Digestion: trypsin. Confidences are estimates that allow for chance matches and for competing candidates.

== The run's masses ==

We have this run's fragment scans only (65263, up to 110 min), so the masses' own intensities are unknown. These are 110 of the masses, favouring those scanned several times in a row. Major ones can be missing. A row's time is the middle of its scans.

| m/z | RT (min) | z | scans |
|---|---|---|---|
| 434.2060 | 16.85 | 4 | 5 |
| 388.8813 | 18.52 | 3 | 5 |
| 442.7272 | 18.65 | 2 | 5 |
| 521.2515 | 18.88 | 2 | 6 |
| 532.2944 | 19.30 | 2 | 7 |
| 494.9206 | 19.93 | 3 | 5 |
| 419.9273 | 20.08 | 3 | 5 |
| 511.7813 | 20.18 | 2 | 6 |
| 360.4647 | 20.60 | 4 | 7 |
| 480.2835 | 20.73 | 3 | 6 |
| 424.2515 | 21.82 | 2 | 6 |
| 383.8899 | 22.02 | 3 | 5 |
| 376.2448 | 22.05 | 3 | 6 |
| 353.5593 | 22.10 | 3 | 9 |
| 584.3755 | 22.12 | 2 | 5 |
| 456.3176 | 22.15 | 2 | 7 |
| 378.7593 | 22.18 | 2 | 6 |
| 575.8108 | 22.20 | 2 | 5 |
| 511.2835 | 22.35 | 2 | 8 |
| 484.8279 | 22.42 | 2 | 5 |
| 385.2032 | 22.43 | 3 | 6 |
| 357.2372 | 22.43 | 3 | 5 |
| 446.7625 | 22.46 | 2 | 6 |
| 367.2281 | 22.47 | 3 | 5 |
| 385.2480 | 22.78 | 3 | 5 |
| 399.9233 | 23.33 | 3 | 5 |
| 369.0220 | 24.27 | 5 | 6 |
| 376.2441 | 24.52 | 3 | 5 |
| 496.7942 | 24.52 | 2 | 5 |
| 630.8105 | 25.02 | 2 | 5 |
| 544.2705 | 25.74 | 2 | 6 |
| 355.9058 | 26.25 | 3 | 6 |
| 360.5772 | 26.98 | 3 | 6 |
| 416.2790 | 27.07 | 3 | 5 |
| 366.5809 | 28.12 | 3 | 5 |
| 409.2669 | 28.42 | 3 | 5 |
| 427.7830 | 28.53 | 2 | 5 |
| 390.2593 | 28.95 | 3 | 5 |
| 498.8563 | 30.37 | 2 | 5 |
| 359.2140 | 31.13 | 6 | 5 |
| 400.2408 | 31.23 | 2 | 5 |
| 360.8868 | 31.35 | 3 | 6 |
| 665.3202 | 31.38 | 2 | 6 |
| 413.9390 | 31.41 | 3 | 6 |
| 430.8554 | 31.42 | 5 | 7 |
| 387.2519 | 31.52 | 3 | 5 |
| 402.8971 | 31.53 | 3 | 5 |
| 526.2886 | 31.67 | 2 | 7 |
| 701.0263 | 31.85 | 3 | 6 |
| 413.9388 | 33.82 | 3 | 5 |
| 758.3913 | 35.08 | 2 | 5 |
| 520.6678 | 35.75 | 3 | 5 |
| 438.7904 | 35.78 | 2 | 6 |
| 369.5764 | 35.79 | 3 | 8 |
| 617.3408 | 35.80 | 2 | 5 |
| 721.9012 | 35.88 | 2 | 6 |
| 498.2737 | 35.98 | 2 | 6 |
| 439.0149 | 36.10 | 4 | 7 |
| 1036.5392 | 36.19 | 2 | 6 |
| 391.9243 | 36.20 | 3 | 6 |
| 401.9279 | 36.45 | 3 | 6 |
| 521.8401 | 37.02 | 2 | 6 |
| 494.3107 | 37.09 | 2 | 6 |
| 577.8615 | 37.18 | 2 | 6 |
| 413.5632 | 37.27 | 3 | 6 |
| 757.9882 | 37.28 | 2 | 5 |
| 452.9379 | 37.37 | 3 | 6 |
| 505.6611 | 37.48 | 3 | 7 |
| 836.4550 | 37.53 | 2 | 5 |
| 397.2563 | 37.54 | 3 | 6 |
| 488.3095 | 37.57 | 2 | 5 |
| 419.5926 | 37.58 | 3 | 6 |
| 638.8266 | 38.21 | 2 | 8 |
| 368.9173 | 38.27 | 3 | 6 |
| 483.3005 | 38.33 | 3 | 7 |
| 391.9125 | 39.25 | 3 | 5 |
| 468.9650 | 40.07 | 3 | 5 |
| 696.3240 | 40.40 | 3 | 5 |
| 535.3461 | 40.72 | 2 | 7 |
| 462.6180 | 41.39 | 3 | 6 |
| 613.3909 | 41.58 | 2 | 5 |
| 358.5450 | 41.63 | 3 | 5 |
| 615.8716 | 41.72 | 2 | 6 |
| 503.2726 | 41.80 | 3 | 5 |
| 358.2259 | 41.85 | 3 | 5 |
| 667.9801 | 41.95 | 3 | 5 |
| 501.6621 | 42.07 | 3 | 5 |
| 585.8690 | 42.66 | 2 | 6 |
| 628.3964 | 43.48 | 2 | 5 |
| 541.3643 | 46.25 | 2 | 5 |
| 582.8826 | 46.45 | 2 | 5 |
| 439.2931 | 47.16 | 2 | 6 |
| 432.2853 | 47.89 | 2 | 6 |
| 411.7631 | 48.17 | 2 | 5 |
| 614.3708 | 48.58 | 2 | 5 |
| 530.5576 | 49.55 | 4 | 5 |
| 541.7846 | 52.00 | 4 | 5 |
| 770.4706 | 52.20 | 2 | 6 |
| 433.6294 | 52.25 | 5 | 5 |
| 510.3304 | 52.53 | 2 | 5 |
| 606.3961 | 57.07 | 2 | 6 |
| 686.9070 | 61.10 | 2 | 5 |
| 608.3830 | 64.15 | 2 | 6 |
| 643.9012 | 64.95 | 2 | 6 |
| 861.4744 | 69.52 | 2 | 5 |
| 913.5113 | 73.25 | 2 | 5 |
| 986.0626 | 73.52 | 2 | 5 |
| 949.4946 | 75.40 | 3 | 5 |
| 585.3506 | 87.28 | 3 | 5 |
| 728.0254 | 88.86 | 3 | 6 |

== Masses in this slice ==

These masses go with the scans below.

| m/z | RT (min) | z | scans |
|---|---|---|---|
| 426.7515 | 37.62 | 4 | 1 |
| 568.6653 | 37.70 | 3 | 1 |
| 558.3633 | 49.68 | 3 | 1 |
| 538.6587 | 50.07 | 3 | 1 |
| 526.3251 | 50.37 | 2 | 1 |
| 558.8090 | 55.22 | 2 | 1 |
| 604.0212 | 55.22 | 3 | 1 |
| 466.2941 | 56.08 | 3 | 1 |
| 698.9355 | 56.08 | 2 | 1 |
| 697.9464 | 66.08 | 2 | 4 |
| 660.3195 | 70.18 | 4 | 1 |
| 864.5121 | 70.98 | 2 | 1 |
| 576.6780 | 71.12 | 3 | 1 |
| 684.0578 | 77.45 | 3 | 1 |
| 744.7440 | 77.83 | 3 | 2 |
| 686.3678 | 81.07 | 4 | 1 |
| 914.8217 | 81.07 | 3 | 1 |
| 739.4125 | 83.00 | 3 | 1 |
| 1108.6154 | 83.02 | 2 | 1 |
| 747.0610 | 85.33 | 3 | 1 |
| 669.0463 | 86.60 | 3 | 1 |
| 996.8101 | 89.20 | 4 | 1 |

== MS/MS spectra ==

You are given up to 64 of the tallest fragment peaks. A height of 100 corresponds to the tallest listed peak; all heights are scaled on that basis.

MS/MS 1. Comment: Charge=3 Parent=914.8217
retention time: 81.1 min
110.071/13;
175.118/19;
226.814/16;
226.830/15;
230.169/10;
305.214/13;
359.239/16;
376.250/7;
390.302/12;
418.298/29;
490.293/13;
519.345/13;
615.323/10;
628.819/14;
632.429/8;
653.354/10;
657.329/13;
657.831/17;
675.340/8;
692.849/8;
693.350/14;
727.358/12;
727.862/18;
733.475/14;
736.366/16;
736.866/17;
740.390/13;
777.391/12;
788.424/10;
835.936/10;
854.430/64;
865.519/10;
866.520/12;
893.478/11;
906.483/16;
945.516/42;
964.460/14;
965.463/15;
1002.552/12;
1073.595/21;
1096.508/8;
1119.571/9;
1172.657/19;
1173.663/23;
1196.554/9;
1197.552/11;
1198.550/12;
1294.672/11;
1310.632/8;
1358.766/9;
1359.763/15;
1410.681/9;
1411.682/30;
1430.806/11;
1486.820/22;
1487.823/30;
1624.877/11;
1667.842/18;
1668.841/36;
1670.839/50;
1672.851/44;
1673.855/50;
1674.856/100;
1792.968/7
Annotated peaks:
imm(H)	110.071
y1	175.118
tag ion	305.214
y3	359.239
b1	376.250
b2	490.293
b9^2	628.819
b3	653.354
b10^2	657.329
b10^2 13C	657.831
y6	675.340
b11^2	692.849
b11^2 13C	693.350
b12-18^2	727.358
b12-18^2 13C	727.862
b12^2	736.366
b12^2 13C	736.866
b4	740.390
b13-17^2	777.391
y7	788.424
b5	854.430
y9	1002.552
y10	1073.595
b8	1119.571
y11	1172.657
y11 13C	1173.663
y13	1358.766
y13 13C	1359.763
y15	1486.820
y15 13C	1487.823
Possible peptides:
#1 (tmtpro)-ANYSNPPAHGASVVATILSNDALR	0.99

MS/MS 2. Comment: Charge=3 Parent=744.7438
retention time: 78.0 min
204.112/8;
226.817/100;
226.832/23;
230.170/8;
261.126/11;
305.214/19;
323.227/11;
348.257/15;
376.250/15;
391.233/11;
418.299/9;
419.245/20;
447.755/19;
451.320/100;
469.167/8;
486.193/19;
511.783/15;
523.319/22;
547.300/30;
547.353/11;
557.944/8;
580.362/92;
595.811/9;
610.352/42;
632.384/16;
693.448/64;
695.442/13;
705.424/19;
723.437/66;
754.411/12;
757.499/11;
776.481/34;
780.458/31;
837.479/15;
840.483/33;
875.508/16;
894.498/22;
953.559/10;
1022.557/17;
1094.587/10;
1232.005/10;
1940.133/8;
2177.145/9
Annotated peaks:
LM(ox) internal	261.126
tag ion	305.214
a1	348.257
b1	376.250
y1	451.320
b2	523.319
y2	580.362
b3	610.352
y3	693.448
a4	695.442
b4-18	705.424
b4	723.437
y4-64	776.481
b5	780.458
b6	837.479
y4	840.483
b7	894.498
y5	953.559
b8	1022.557
Possible peptides:
#1 (tmtpro)-AFSIGGGQADALM(ox)LEK(tmtpro)	0.99

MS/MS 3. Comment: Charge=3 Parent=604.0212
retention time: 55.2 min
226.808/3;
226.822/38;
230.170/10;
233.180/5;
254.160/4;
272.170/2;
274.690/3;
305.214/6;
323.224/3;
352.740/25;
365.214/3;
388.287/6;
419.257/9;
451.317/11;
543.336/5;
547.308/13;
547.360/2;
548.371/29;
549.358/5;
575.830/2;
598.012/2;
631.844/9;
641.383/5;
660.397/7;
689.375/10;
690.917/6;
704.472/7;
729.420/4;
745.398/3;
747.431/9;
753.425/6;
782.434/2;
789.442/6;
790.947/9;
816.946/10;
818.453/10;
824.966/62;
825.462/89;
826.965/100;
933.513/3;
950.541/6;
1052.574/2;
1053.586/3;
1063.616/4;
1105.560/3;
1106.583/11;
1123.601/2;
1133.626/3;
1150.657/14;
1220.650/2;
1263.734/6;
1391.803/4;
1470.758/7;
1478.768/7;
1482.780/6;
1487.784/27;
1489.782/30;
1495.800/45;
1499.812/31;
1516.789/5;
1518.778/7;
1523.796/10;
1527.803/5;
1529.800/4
Annotated peaks:
y2^2	274.690
tag ion	305.214
y3^2	352.740
b1	419.257
y1	451.317
b2	547.308
y2	548.371
y7^2	575.830
prec-18^3	598.012
b8^2	631.844
b3	660.397
y3	704.472
b4-18	729.420
b4	747.431
y5-17	933.513
y5	950.541
y6	1063.616
b7	1106.583
y7-17	1133.626
y7	1150.657
y8	1263.734
y9	1391.803
Possible peptides:
#1 (tmtpro)-NQLSLMDRPK(tmtpro)	0.99

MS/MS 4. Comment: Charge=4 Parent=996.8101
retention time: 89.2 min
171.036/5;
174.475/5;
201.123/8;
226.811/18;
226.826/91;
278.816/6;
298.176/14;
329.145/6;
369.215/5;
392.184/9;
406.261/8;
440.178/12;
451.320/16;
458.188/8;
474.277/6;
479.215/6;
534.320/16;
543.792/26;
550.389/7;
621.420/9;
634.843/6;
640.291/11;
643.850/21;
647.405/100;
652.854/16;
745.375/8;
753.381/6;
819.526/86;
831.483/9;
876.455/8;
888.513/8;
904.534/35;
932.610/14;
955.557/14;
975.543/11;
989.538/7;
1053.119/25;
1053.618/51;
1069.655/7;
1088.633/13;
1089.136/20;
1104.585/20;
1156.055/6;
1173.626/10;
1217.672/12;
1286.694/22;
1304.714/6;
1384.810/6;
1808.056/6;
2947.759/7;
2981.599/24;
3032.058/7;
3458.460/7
Annotated peaks:
LS internal	201.123
LPS internal	298.176
PSGS internal	329.145
APVT internal	369.215
LYD internal	392.184
b1	406.261
y1	451.320
PSGSE internal	458.188
SLYD internal	479.215
b2	534.320
y2	550.389
y3	621.420
b3	647.405
y5	819.526
b5	831.483
b6	888.513
y15^2	904.534
y6	932.610
b7	975.543
y18^2	1053.119
y18^2 13C	1053.618
y19^2	1088.633
y19^2 13C	1089.136
b8	1104.585
b9	1217.672
b10-18	1286.694
b10	1304.714
y10	1384.810
y15	1808.056
Possible peptides:
#1 (tmtpro)-TQLPSGSELSLYDIAPVTPGVAVDLSHIPTAVK(tmtpro)	0.99

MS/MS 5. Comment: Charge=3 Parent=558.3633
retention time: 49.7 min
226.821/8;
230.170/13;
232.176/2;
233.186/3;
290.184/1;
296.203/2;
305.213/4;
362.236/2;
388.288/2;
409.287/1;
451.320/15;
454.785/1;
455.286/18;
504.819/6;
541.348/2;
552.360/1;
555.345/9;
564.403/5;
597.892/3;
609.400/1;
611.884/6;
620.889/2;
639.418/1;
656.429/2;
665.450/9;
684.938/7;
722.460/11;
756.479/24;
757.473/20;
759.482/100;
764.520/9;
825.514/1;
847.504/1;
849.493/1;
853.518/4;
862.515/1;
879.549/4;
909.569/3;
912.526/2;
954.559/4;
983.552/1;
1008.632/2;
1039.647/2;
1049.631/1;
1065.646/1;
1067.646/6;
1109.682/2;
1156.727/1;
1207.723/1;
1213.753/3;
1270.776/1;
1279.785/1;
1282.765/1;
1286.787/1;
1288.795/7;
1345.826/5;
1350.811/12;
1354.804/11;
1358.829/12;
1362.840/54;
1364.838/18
Annotated peaks:
tag ion	305.213
b1	362.236
y1	451.320
b3^2	455.286
b4^2	504.819
prec-18^3	552.360
b5^2	555.345
y2	564.403
b6^2	611.884
y6^2	656.429
y3	665.450
y4	764.520
y5-17	862.515
y5	879.549
b3	909.569
b4	1008.632
b5	1109.682
Possible peptides:
#1 (tmtpro)-GK(tmtpro)DVTIK(tmtpro)	0.99

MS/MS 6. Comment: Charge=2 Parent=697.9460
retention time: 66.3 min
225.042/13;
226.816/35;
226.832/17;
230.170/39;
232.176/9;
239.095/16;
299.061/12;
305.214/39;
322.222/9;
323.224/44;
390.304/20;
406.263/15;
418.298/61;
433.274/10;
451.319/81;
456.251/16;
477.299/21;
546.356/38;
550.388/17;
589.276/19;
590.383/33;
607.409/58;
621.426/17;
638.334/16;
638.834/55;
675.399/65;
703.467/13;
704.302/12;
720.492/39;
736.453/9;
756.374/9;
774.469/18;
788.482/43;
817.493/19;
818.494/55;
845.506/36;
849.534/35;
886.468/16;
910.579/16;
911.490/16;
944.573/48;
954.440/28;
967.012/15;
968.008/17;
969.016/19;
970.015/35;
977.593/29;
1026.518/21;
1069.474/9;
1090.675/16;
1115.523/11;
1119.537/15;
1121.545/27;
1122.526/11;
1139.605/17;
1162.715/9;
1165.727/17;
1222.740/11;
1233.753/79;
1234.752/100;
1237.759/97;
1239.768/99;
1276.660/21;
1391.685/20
Annotated peaks:
tag ion	305.214
a1	390.304
b1	418.298
y1	451.319
b2	546.356
y2	550.388
y3-17	590.383
y3	607.409
b3	675.399
y4-17	703.467
y4	720.492
b4	788.482
b5	845.506
y5	849.534
b6	944.573
y6	977.593
Possible peptides:
#1 (tmtpro)-LQELGVK(tmtpro)	0.99

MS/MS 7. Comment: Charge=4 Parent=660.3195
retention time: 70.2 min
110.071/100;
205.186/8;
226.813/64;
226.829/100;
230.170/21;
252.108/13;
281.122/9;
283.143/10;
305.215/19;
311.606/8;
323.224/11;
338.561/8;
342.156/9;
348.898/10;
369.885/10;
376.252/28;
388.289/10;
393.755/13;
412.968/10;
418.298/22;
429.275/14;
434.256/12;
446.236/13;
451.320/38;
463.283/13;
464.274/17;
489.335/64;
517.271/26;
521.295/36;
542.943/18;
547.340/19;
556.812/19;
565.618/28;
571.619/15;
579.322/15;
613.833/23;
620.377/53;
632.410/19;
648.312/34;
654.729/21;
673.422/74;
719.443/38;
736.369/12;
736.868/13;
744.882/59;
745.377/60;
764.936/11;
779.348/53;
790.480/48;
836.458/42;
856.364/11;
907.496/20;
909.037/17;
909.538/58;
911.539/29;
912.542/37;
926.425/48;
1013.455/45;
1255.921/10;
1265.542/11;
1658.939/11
Annotated peaks:
imm(H)	110.071
HN internal	252.108
tag ion	305.215
b1	376.252
y4	446.236
b6^2	464.274
b2	489.335
y5	517.271
b7^2	521.295
b8^2	556.812
b13^3	571.619
b9^2	613.833
b3	620.377
y6	648.312
b4	719.443
b11-17^2	736.369
b11-17^2 13C	736.868
b11^2	744.882
b11^2 13C	745.377
y7	779.348
b5	790.480
y15^2	856.364
b6-18	909.538
y8	926.425
y9	1013.455
y11	1265.542
Possible peptides:
#1 (tmtpro)-AIMVAHNANFDHSFMMAAAER	0.99

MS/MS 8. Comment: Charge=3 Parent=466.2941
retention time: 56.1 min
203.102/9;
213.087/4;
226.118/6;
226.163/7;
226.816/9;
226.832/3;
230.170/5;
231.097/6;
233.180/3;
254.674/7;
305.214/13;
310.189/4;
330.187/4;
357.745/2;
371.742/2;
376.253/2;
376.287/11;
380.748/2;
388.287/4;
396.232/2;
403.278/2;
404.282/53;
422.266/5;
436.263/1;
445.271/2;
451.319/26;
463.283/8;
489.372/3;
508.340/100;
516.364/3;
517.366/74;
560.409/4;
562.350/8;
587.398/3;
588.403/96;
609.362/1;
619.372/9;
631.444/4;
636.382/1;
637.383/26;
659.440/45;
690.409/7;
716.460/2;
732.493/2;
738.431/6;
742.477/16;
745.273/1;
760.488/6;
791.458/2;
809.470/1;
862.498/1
Annotated peaks:
TE-28 internal	203.102
TE-18 internal	213.087
y1^2	226.163
TE internal	231.097
y2^2	254.674
tag ion	305.214
y3-18^2	310.189
a1	376.287
y5-18^2	396.232
b1	404.282
y1	451.319
a2	489.372
y2	508.340
b2	517.366
a3	560.409
b3	588.403
y3-18	619.372
a4	631.444
y3	637.383
b4	659.440
a5	732.493
y4	738.431
b5-18	742.477
b5	760.488
y5-18	791.458
y5	809.470
y6-18	862.498
Possible peptides:
#1 (tmtpro)-VLAATEGK(tmtpro)	0.99

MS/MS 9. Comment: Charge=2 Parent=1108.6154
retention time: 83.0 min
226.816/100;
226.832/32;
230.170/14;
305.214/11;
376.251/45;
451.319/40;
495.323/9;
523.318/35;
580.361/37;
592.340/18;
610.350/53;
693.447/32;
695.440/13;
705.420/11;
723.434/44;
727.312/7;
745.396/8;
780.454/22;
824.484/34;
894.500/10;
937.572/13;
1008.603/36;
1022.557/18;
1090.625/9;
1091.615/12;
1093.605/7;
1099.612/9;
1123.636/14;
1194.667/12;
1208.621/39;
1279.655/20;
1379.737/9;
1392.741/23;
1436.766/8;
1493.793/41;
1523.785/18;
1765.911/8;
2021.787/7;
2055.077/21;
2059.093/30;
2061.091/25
Relative to scan 2, this peptide measures about 15.99 Da lighter. Recurring here: that scan's b3, b4, b5, b7, b8, y1, y2 and y3. Moved by the same mass: that scan's y4 to 824.484, y5 to 937.572.
Annotated peaks:
tag ion	305.214
b1	376.251
y1	451.319
a2	495.323
b2	523.318
y2	580.361
b3-18	592.340
b3	610.350
y3	693.447
a4	695.440
b4-18	705.420
b4	723.434
b5	780.454
y4	824.484
b7	894.500
y5	937.572
y6	1008.603
b8	1022.557
b9	1093.605
prec-18^2	1099.612
y7	1123.636
y8	1194.667
b10	1208.621
b11	1279.655
y10	1379.737
b12	1392.741
y11	1436.766
y12	1493.793
b13	1523.785
b15	1765.911
Possible peptides:
#1 (tmtpro)-AFSIGGGQADALMLEK(tmtpro)	0.99

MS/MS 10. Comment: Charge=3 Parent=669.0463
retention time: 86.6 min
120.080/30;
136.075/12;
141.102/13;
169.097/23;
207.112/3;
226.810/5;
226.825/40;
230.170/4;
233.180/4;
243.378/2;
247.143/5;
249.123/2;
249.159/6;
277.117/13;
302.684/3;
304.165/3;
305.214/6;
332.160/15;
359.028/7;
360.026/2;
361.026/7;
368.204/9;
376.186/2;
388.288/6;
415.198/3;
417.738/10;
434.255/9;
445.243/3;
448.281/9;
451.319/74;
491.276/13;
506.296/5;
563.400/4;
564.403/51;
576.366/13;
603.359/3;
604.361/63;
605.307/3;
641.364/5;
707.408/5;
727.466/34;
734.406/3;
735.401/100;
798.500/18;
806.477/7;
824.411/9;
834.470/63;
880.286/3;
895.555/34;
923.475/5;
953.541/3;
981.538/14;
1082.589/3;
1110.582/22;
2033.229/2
Annotated peaks:
imm(F)	120.080
imm(Y)	136.075
PA-28 internal	141.102
PA internal	169.097
VF internal	247.143
FE-28 internal	249.123
FE internal	277.117
tag ion	305.214
PAY internal	332.160
VFE internal	376.186
b1	434.255
PAYL internal	445.243
y5^2	448.281
y1	451.319
b2	491.276
y2	564.403
a3	576.366
b3	604.361
a4	707.408
y3	727.466
b4	735.401
y4	798.500
a5	806.477
b5	834.470
y5	895.555
a6	953.541
b6	981.538
a7	1082.589
b7	1110.582
Possible peptides:
#1 (tmtpro)-EGIMVFEPAYLK(tmtpro)	0.99

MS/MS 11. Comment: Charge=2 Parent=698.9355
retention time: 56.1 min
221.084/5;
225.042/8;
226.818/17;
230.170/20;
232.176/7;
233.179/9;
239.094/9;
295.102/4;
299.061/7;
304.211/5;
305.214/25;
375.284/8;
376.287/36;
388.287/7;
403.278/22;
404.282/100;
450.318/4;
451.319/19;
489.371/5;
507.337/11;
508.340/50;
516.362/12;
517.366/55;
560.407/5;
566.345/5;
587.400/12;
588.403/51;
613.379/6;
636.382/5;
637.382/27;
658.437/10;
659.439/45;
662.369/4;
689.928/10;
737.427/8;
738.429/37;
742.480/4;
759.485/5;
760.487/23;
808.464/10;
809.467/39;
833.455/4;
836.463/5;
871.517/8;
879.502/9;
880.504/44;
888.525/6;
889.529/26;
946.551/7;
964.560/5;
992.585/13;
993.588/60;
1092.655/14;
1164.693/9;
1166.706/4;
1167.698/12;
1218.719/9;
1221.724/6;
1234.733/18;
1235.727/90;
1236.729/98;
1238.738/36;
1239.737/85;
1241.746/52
Same neutral mass as scan 8, in a different charge state and at about the same time. The peaks in common include scan 8's b3, b4, b5, y1, y2, y3, y4 and y5.
Annotated peaks:
tag ion	305.214
a1	376.287
b1	404.282
y1	451.319
a2	489.371
y2	508.340
b2	517.366
a3	560.407
b3	588.403
y3	637.382
b4	659.439
prec-18^2	689.928
y4	738.429
b5-18	742.480
b5	760.487
y5	809.467
b6-18	871.517
y6	880.504
b6	889.529
b7	946.551
y7	993.588
Possible peptides:
#1 (tmtpro)-VLAATEGK(tmtpro)	0.99

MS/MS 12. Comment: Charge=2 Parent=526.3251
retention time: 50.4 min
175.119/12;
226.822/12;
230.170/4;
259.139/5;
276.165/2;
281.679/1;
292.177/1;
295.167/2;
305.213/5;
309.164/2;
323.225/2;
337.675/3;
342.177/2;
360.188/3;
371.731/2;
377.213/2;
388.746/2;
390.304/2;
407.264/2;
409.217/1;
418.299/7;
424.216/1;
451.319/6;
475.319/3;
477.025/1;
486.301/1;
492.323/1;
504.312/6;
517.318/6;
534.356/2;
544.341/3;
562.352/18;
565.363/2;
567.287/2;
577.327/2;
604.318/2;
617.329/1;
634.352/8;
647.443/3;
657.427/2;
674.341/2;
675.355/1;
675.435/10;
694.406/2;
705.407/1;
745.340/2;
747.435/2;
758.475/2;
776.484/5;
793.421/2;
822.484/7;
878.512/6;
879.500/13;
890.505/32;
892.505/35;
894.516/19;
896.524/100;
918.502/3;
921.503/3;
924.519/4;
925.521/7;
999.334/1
Annotated peaks:
y1	175.119
y2-17	259.139
y2	276.165
tag ion	305.213
y6-17^2	309.164
y3-17	360.188
y3	377.213
a1	390.304
b1	418.299
b2	475.319
prec-18^2	517.318
a3	534.356
b3-18	544.341
b3	562.352
y5	577.327
y6-17	617.329
y6	634.352
a4	647.443
b4-18	657.427
b4	675.435
b5-18	758.475
b5	776.484
Possible peptides:
#1 (tmtpro)-LGSITTR	0.99

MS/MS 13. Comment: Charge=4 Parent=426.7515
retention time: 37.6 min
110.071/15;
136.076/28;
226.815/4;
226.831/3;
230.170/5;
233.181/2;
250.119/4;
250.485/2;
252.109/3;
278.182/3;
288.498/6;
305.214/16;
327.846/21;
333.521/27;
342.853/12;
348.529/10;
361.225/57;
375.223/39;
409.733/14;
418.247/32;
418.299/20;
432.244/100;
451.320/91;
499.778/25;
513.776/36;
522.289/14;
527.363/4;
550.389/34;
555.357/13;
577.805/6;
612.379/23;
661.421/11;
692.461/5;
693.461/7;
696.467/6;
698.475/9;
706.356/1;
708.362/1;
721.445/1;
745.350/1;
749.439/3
Annotated peaks:
imm(H)	110.071
imm(Y)	136.076
b4^3	250.485
HN internal	252.109
b2^2	278.182
b5^3	288.498
tag ion	305.214
b6^3	342.853
b4^2	375.223
b1	418.299
b5^2	432.244
y1	451.320
b6^2	513.776
a2	527.363
y2	550.389
b2	555.357
b7^2	577.805
b3	612.379
y3-17	661.421
a4	721.445
b4	749.439
Possible peptides:
#1 (tmtpro)-LHGHNYQVK(tmtpro)	0.99

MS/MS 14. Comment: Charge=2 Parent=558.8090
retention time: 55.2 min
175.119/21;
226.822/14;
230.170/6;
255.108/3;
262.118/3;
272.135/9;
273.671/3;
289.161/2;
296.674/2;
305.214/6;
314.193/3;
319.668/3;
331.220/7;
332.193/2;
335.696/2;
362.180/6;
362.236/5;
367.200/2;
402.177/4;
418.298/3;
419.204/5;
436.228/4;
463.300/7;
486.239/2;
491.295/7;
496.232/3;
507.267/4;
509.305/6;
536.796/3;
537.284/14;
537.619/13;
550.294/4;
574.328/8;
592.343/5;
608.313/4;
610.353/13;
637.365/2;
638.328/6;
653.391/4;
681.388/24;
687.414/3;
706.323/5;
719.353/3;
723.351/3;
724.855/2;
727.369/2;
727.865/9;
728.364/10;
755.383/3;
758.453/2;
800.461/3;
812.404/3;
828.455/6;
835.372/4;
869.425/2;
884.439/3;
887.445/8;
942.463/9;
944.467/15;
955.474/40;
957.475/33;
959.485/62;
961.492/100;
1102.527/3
Annotated peaks:
y1	175.119
y2-17	272.135
y2	289.161
tag ion	305.214
b1	362.236
y3-17	419.204
y3	436.228
b2-18	491.295
y4	507.267
b2	509.305
prec-17^2	550.294
b3-18	592.343
y5	608.313
b3	610.353
a4	653.391
b4	681.388
y6	755.383
a5	800.461
b5	828.455
Possible peptides:
#1 (tmtpro)-GFTAFNR	0.99

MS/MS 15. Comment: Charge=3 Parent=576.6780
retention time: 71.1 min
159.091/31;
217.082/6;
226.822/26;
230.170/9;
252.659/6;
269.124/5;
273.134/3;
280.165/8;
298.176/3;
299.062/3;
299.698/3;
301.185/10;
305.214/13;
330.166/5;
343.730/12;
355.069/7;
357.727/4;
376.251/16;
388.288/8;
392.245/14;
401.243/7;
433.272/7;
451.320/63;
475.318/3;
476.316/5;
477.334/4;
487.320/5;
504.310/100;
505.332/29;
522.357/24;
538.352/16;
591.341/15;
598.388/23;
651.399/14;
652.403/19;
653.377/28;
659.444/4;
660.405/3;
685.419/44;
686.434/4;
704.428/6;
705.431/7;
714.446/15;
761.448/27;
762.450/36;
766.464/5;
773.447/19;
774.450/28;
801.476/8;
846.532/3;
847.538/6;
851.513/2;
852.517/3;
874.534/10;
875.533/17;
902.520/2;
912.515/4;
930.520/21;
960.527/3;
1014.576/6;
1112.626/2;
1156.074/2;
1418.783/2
Annotated peaks:
PIS-18 internal	280.165
PIS internal	298.176
y2^2	299.698
tag ion	305.214
ISE internal	330.166
b1	376.251
y1	451.320
a2	476.316
b2	504.310
y2	598.388
y3	685.419
b4	714.446
b5	801.476
a6	902.520
b6-18	912.515
b6	930.520
y6	1014.576
b8-18	1112.626
Possible peptides:
#1 (tmtpro)-AQPISEISFK(tmtpro)	0.99

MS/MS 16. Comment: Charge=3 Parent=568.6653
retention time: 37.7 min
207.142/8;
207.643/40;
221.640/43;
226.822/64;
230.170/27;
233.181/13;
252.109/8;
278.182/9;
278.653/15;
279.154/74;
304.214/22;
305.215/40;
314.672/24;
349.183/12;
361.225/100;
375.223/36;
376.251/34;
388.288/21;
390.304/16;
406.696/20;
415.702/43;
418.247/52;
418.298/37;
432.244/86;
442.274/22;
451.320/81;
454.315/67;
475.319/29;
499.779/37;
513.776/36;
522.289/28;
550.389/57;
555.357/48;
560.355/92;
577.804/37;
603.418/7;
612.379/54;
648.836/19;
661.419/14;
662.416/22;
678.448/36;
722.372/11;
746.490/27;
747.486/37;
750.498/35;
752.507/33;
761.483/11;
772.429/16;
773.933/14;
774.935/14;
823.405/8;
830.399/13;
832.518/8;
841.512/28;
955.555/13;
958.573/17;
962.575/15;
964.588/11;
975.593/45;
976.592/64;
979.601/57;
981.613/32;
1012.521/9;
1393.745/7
The same neutral mass as scan 13, in a different charge state and at about the same time. Recurring here: that scan's b2^2, b3, b4^2, b5^2, b6^2, b7^2, y1 and y2.
Annotated peaks:
b2^2	278.182
tag ion	305.215
b4^2	375.223
a1	390.304
b1	418.298
b5^2	432.244
y1	451.320
b6^2	513.776
y2	550.389
b2	555.357
b7^2	577.804
b3	612.379
y3-17	661.419
y3	678.448
y4	841.512
y5	955.555
Possible peptides:
#1 (tmtpro)-LHGHNYQVK(tmtpro)	0.99

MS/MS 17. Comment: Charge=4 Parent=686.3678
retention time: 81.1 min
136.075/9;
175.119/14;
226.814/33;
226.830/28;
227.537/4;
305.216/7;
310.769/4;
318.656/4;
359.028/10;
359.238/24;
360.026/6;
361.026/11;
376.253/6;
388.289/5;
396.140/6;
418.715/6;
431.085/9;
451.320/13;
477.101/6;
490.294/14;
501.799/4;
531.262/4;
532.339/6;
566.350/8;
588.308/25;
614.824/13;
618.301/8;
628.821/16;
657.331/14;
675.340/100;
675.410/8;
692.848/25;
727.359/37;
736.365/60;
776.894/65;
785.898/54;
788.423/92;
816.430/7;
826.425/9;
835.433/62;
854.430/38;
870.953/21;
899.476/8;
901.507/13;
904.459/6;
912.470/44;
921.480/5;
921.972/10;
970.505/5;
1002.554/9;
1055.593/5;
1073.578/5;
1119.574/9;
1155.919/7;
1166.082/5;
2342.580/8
The same neutral mass as scan 1, at another charge and at about the same time. Recurring here: that scan's b10^2, b11^2, b12^2, y1, y3, y6, y7 and y9.
Annotated peaks:
imm(Y)	136.075
y1	175.119
tag ion	305.216
y3	359.238
b1	376.253
b2	490.294
y5	588.308
b9^2	628.821
b10^2	657.331
y6	675.340
b11^2	692.848
b12-18^2	727.359
b12^2	736.365
b13-18^2	776.894
b13^2	785.898
y7	788.423
b14-18^2	826.425
b14^2	835.433
b5	854.430
b15^2	870.953
y8	901.507
b16-18^2	912.470
b16^2	921.480
y9	1002.554
b8	1119.574
Possible peptides:
#1 (tmtpro)-ANYSNPPAHGASVVATILSNDALR	0.99

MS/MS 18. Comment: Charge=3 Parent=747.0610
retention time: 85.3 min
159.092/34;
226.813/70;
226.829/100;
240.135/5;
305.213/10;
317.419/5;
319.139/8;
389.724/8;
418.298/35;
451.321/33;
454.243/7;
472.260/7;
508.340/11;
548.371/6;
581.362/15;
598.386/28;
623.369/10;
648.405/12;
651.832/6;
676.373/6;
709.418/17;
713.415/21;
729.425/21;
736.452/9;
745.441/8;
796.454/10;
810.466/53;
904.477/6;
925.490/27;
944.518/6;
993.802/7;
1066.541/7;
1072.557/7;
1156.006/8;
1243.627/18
Annotated peaks:
imm(W)	159.092
tag ion	305.213
FGN internal	319.139
b1	418.298
y1	451.321
b2	581.362
y2	598.386
b3	709.418
y3	713.415
b4	796.454
y4	810.466
b5	925.490
b6	1072.557
b8	1243.627
Possible peptides:
#1 (tmtpro)-IYQSEFGNWPDFK(tmtpro)	0.99

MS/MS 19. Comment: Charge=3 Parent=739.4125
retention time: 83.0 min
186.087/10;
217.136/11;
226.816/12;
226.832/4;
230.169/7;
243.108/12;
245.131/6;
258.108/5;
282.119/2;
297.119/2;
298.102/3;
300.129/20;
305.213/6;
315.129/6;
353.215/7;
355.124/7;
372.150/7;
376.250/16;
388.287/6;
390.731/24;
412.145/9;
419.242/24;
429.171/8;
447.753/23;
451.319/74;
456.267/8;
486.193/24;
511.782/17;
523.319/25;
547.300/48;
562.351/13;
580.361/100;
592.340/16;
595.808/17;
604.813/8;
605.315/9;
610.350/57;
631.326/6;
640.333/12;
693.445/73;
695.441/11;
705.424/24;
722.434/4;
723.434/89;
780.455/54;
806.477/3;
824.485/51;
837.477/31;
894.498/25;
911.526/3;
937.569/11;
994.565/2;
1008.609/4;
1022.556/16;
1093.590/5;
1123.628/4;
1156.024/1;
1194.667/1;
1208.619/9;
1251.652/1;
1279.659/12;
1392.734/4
Same neutral mass as scan 9, in a different charge state and at about the same time. The peaks in common include scan 9's y1, y2, y3, y4, y5, y6, y7 and y8.
Annotated peaks:
GQ internal	186.087
LM-28 internal	217.136
GGQ internal	243.108
LM internal	245.131
ADA internal	258.108
GGGQ internal	300.129
tag ion	305.213
QAD internal	315.129
GQAD internal	372.150
b1	376.250
y1	451.319
b2	523.319
y2-18	562.351
y2	580.361
b3-18	592.340
b3	610.350
y3	693.445
a4	695.441
b4-18	705.424
b4	723.434
b5	780.455
y4-18	806.477
y4	824.485
b6	837.477
b7	894.498
y5	937.569
a8	994.565
y6	1008.609
b8	1022.556
b9	1093.590
y7	1123.628
y8	1194.667
b10	1208.619
b11	1279.659
b12	1392.734
Possible peptides:
#1 (tmtpro)-AFSIGGGQADALMLEK(tmtpro)	0.99

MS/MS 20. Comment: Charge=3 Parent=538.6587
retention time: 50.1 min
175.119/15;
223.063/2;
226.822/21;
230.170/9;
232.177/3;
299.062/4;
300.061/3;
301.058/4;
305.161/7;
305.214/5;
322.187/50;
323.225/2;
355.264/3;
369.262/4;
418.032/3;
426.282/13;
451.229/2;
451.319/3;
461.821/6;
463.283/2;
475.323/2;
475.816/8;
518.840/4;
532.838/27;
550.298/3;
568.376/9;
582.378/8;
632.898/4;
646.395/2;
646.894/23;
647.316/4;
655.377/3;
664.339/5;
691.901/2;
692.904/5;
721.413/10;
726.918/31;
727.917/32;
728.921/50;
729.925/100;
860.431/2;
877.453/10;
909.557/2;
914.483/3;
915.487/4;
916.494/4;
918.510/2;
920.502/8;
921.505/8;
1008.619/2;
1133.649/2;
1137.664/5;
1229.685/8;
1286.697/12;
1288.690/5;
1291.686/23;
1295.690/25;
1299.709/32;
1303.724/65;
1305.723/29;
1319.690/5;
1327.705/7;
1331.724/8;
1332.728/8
Annotated peaks:
y1	175.119
y2-17	305.161
tag ion	305.214
y2	322.187
b1^2	369.262
b2^2	426.282
y3	451.229
b3^2	475.816
b4^2	532.838
y4	550.298
b5^2	582.378
b6^2	646.894
y5-17	647.316
y5	664.339
y7-17	860.431
y7	877.453
Possible peptides:
#1 (tmtpro)-K(tmtpro)NVNVEFR	0.99

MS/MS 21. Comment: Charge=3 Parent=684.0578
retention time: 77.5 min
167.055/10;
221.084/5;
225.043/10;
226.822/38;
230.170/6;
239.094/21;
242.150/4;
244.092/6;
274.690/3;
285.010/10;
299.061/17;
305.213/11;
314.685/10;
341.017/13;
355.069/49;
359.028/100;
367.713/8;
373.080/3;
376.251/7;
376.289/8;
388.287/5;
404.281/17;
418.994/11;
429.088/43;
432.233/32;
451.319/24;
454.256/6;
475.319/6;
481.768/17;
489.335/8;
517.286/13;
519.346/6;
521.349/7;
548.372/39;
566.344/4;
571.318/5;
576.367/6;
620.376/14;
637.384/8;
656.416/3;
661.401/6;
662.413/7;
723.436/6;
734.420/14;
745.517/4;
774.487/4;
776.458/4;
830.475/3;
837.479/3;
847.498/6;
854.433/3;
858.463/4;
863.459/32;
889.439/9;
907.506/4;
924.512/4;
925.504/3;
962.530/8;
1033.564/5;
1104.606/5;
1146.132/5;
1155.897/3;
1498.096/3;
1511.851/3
Annotated peaks:
VAA internal	242.150
y2^2	274.690
tag ion	305.213
b1	376.251
y1	451.319
b2	489.335
y2	548.372
b3	620.376
y3	662.413
b4	734.420
y4	776.458
y5-17	830.475
y5	847.498
b5	863.459
b6	962.530
b7	1033.564
b8	1104.606
Possible peptides:
#1 (tmtpro)-ALMNEVAAVANNPK(tmtpro)	0.99

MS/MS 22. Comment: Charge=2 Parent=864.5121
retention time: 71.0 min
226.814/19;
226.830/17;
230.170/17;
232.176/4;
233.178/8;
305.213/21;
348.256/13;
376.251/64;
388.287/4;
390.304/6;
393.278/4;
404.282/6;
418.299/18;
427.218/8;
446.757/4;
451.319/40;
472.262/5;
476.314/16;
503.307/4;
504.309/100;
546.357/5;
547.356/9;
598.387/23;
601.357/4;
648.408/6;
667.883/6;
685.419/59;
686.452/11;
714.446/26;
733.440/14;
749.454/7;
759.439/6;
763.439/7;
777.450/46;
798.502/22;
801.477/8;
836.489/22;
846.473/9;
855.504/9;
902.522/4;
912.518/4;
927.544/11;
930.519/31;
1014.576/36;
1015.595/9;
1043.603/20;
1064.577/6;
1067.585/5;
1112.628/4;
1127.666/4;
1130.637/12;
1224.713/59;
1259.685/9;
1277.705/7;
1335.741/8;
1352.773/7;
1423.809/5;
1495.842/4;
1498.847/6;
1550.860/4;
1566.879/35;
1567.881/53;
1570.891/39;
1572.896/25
Same neutral mass as scan 15, at another charge and at about the same time. Shared peaks include that scan's b2, b4, b5, b6, y1, y2, y3 and y6.
Annotated peaks:
tag ion	305.213
a1	348.256
b1	376.251
PISE internal	427.218
y1	451.319
a2	476.314
b2	504.309
y2	598.387
b3	601.357
y9-18^2	667.883
y3	685.419
a4	686.452
b4	714.446
y4	798.502
b5	801.477
prec-18^2	855.504
a6	902.522
y5	927.544
b6	930.519
y6	1014.576
b7	1043.603
b8-18	1112.628
y7	1127.666
b8	1130.637
y8	1224.713
b9-18	1259.685
b9	1277.705
y9-17	1335.741
y9	1352.773
Possible peptides:
#1 (tmtpro)-AQPISEISFK(tmtpro)	0.99

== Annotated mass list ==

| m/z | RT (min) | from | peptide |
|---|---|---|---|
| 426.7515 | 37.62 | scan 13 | (tmtpro)-LHGHNYQVK(tmtpro) |
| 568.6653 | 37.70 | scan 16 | (tmtpro)-LHGHNYQVK(tmtpro) |
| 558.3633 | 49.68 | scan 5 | (tmtpro)-GK(tmtpro)DVTIK(tmtpro) |
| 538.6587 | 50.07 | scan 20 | (tmtpro)-K(tmtpro)NVNVEFR |
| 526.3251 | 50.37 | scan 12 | (tmtpro)-LGSITTR |
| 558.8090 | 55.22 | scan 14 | (tmtpro)-GFTAFNR |
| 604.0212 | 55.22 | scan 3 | (tmtpro)-NQLSLMDRPK(tmtpro) |
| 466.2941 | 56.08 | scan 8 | (tmtpro)-VLAATEGK(tmtpro) |
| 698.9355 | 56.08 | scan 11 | (tmtpro)-VLAATEGK(tmtpro) |
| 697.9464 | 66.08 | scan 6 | (tmtpro)-LQELGVK(tmtpro) |
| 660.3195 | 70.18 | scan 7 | (tmtpro)-AIMVAHNANFDHSFMMAAAER |
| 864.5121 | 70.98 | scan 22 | (tmtpro)-AQPISEISFK(tmtpro) |
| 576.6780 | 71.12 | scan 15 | (tmtpro)-AQPISEISFK(tmtpro) |
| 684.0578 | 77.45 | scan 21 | (tmtpro)-ALMNEVAAVANNPK(tmtpro) |
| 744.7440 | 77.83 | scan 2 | (tmtpro)-AFSIGGGQADALM(ox)LEK(tmtpro) |
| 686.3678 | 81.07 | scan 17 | (tmtpro)-ANYSNPPAHGASVVATILSNDALR |
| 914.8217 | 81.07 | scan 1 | (tmtpro)-ANYSNPPAHGASVVATILSNDALR |
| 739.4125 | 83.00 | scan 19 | (tmtpro)-AFSIGGGQADALMLEK(tmtpro) |
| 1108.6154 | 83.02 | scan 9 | (tmtpro)-AFSIGGGQADALMLEK(tmtpro) |
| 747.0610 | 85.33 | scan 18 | (tmtpro)-IYQSEFGNWPDFK(tmtpro) |
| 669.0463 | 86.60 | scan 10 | (tmtpro)-EGIMVFEPAYLK(tmtpro) |
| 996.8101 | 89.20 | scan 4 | (tmtpro)-TQLPSGSELSLYDIAPVTPGVAVDLSHIPTAVK(tmtpro) |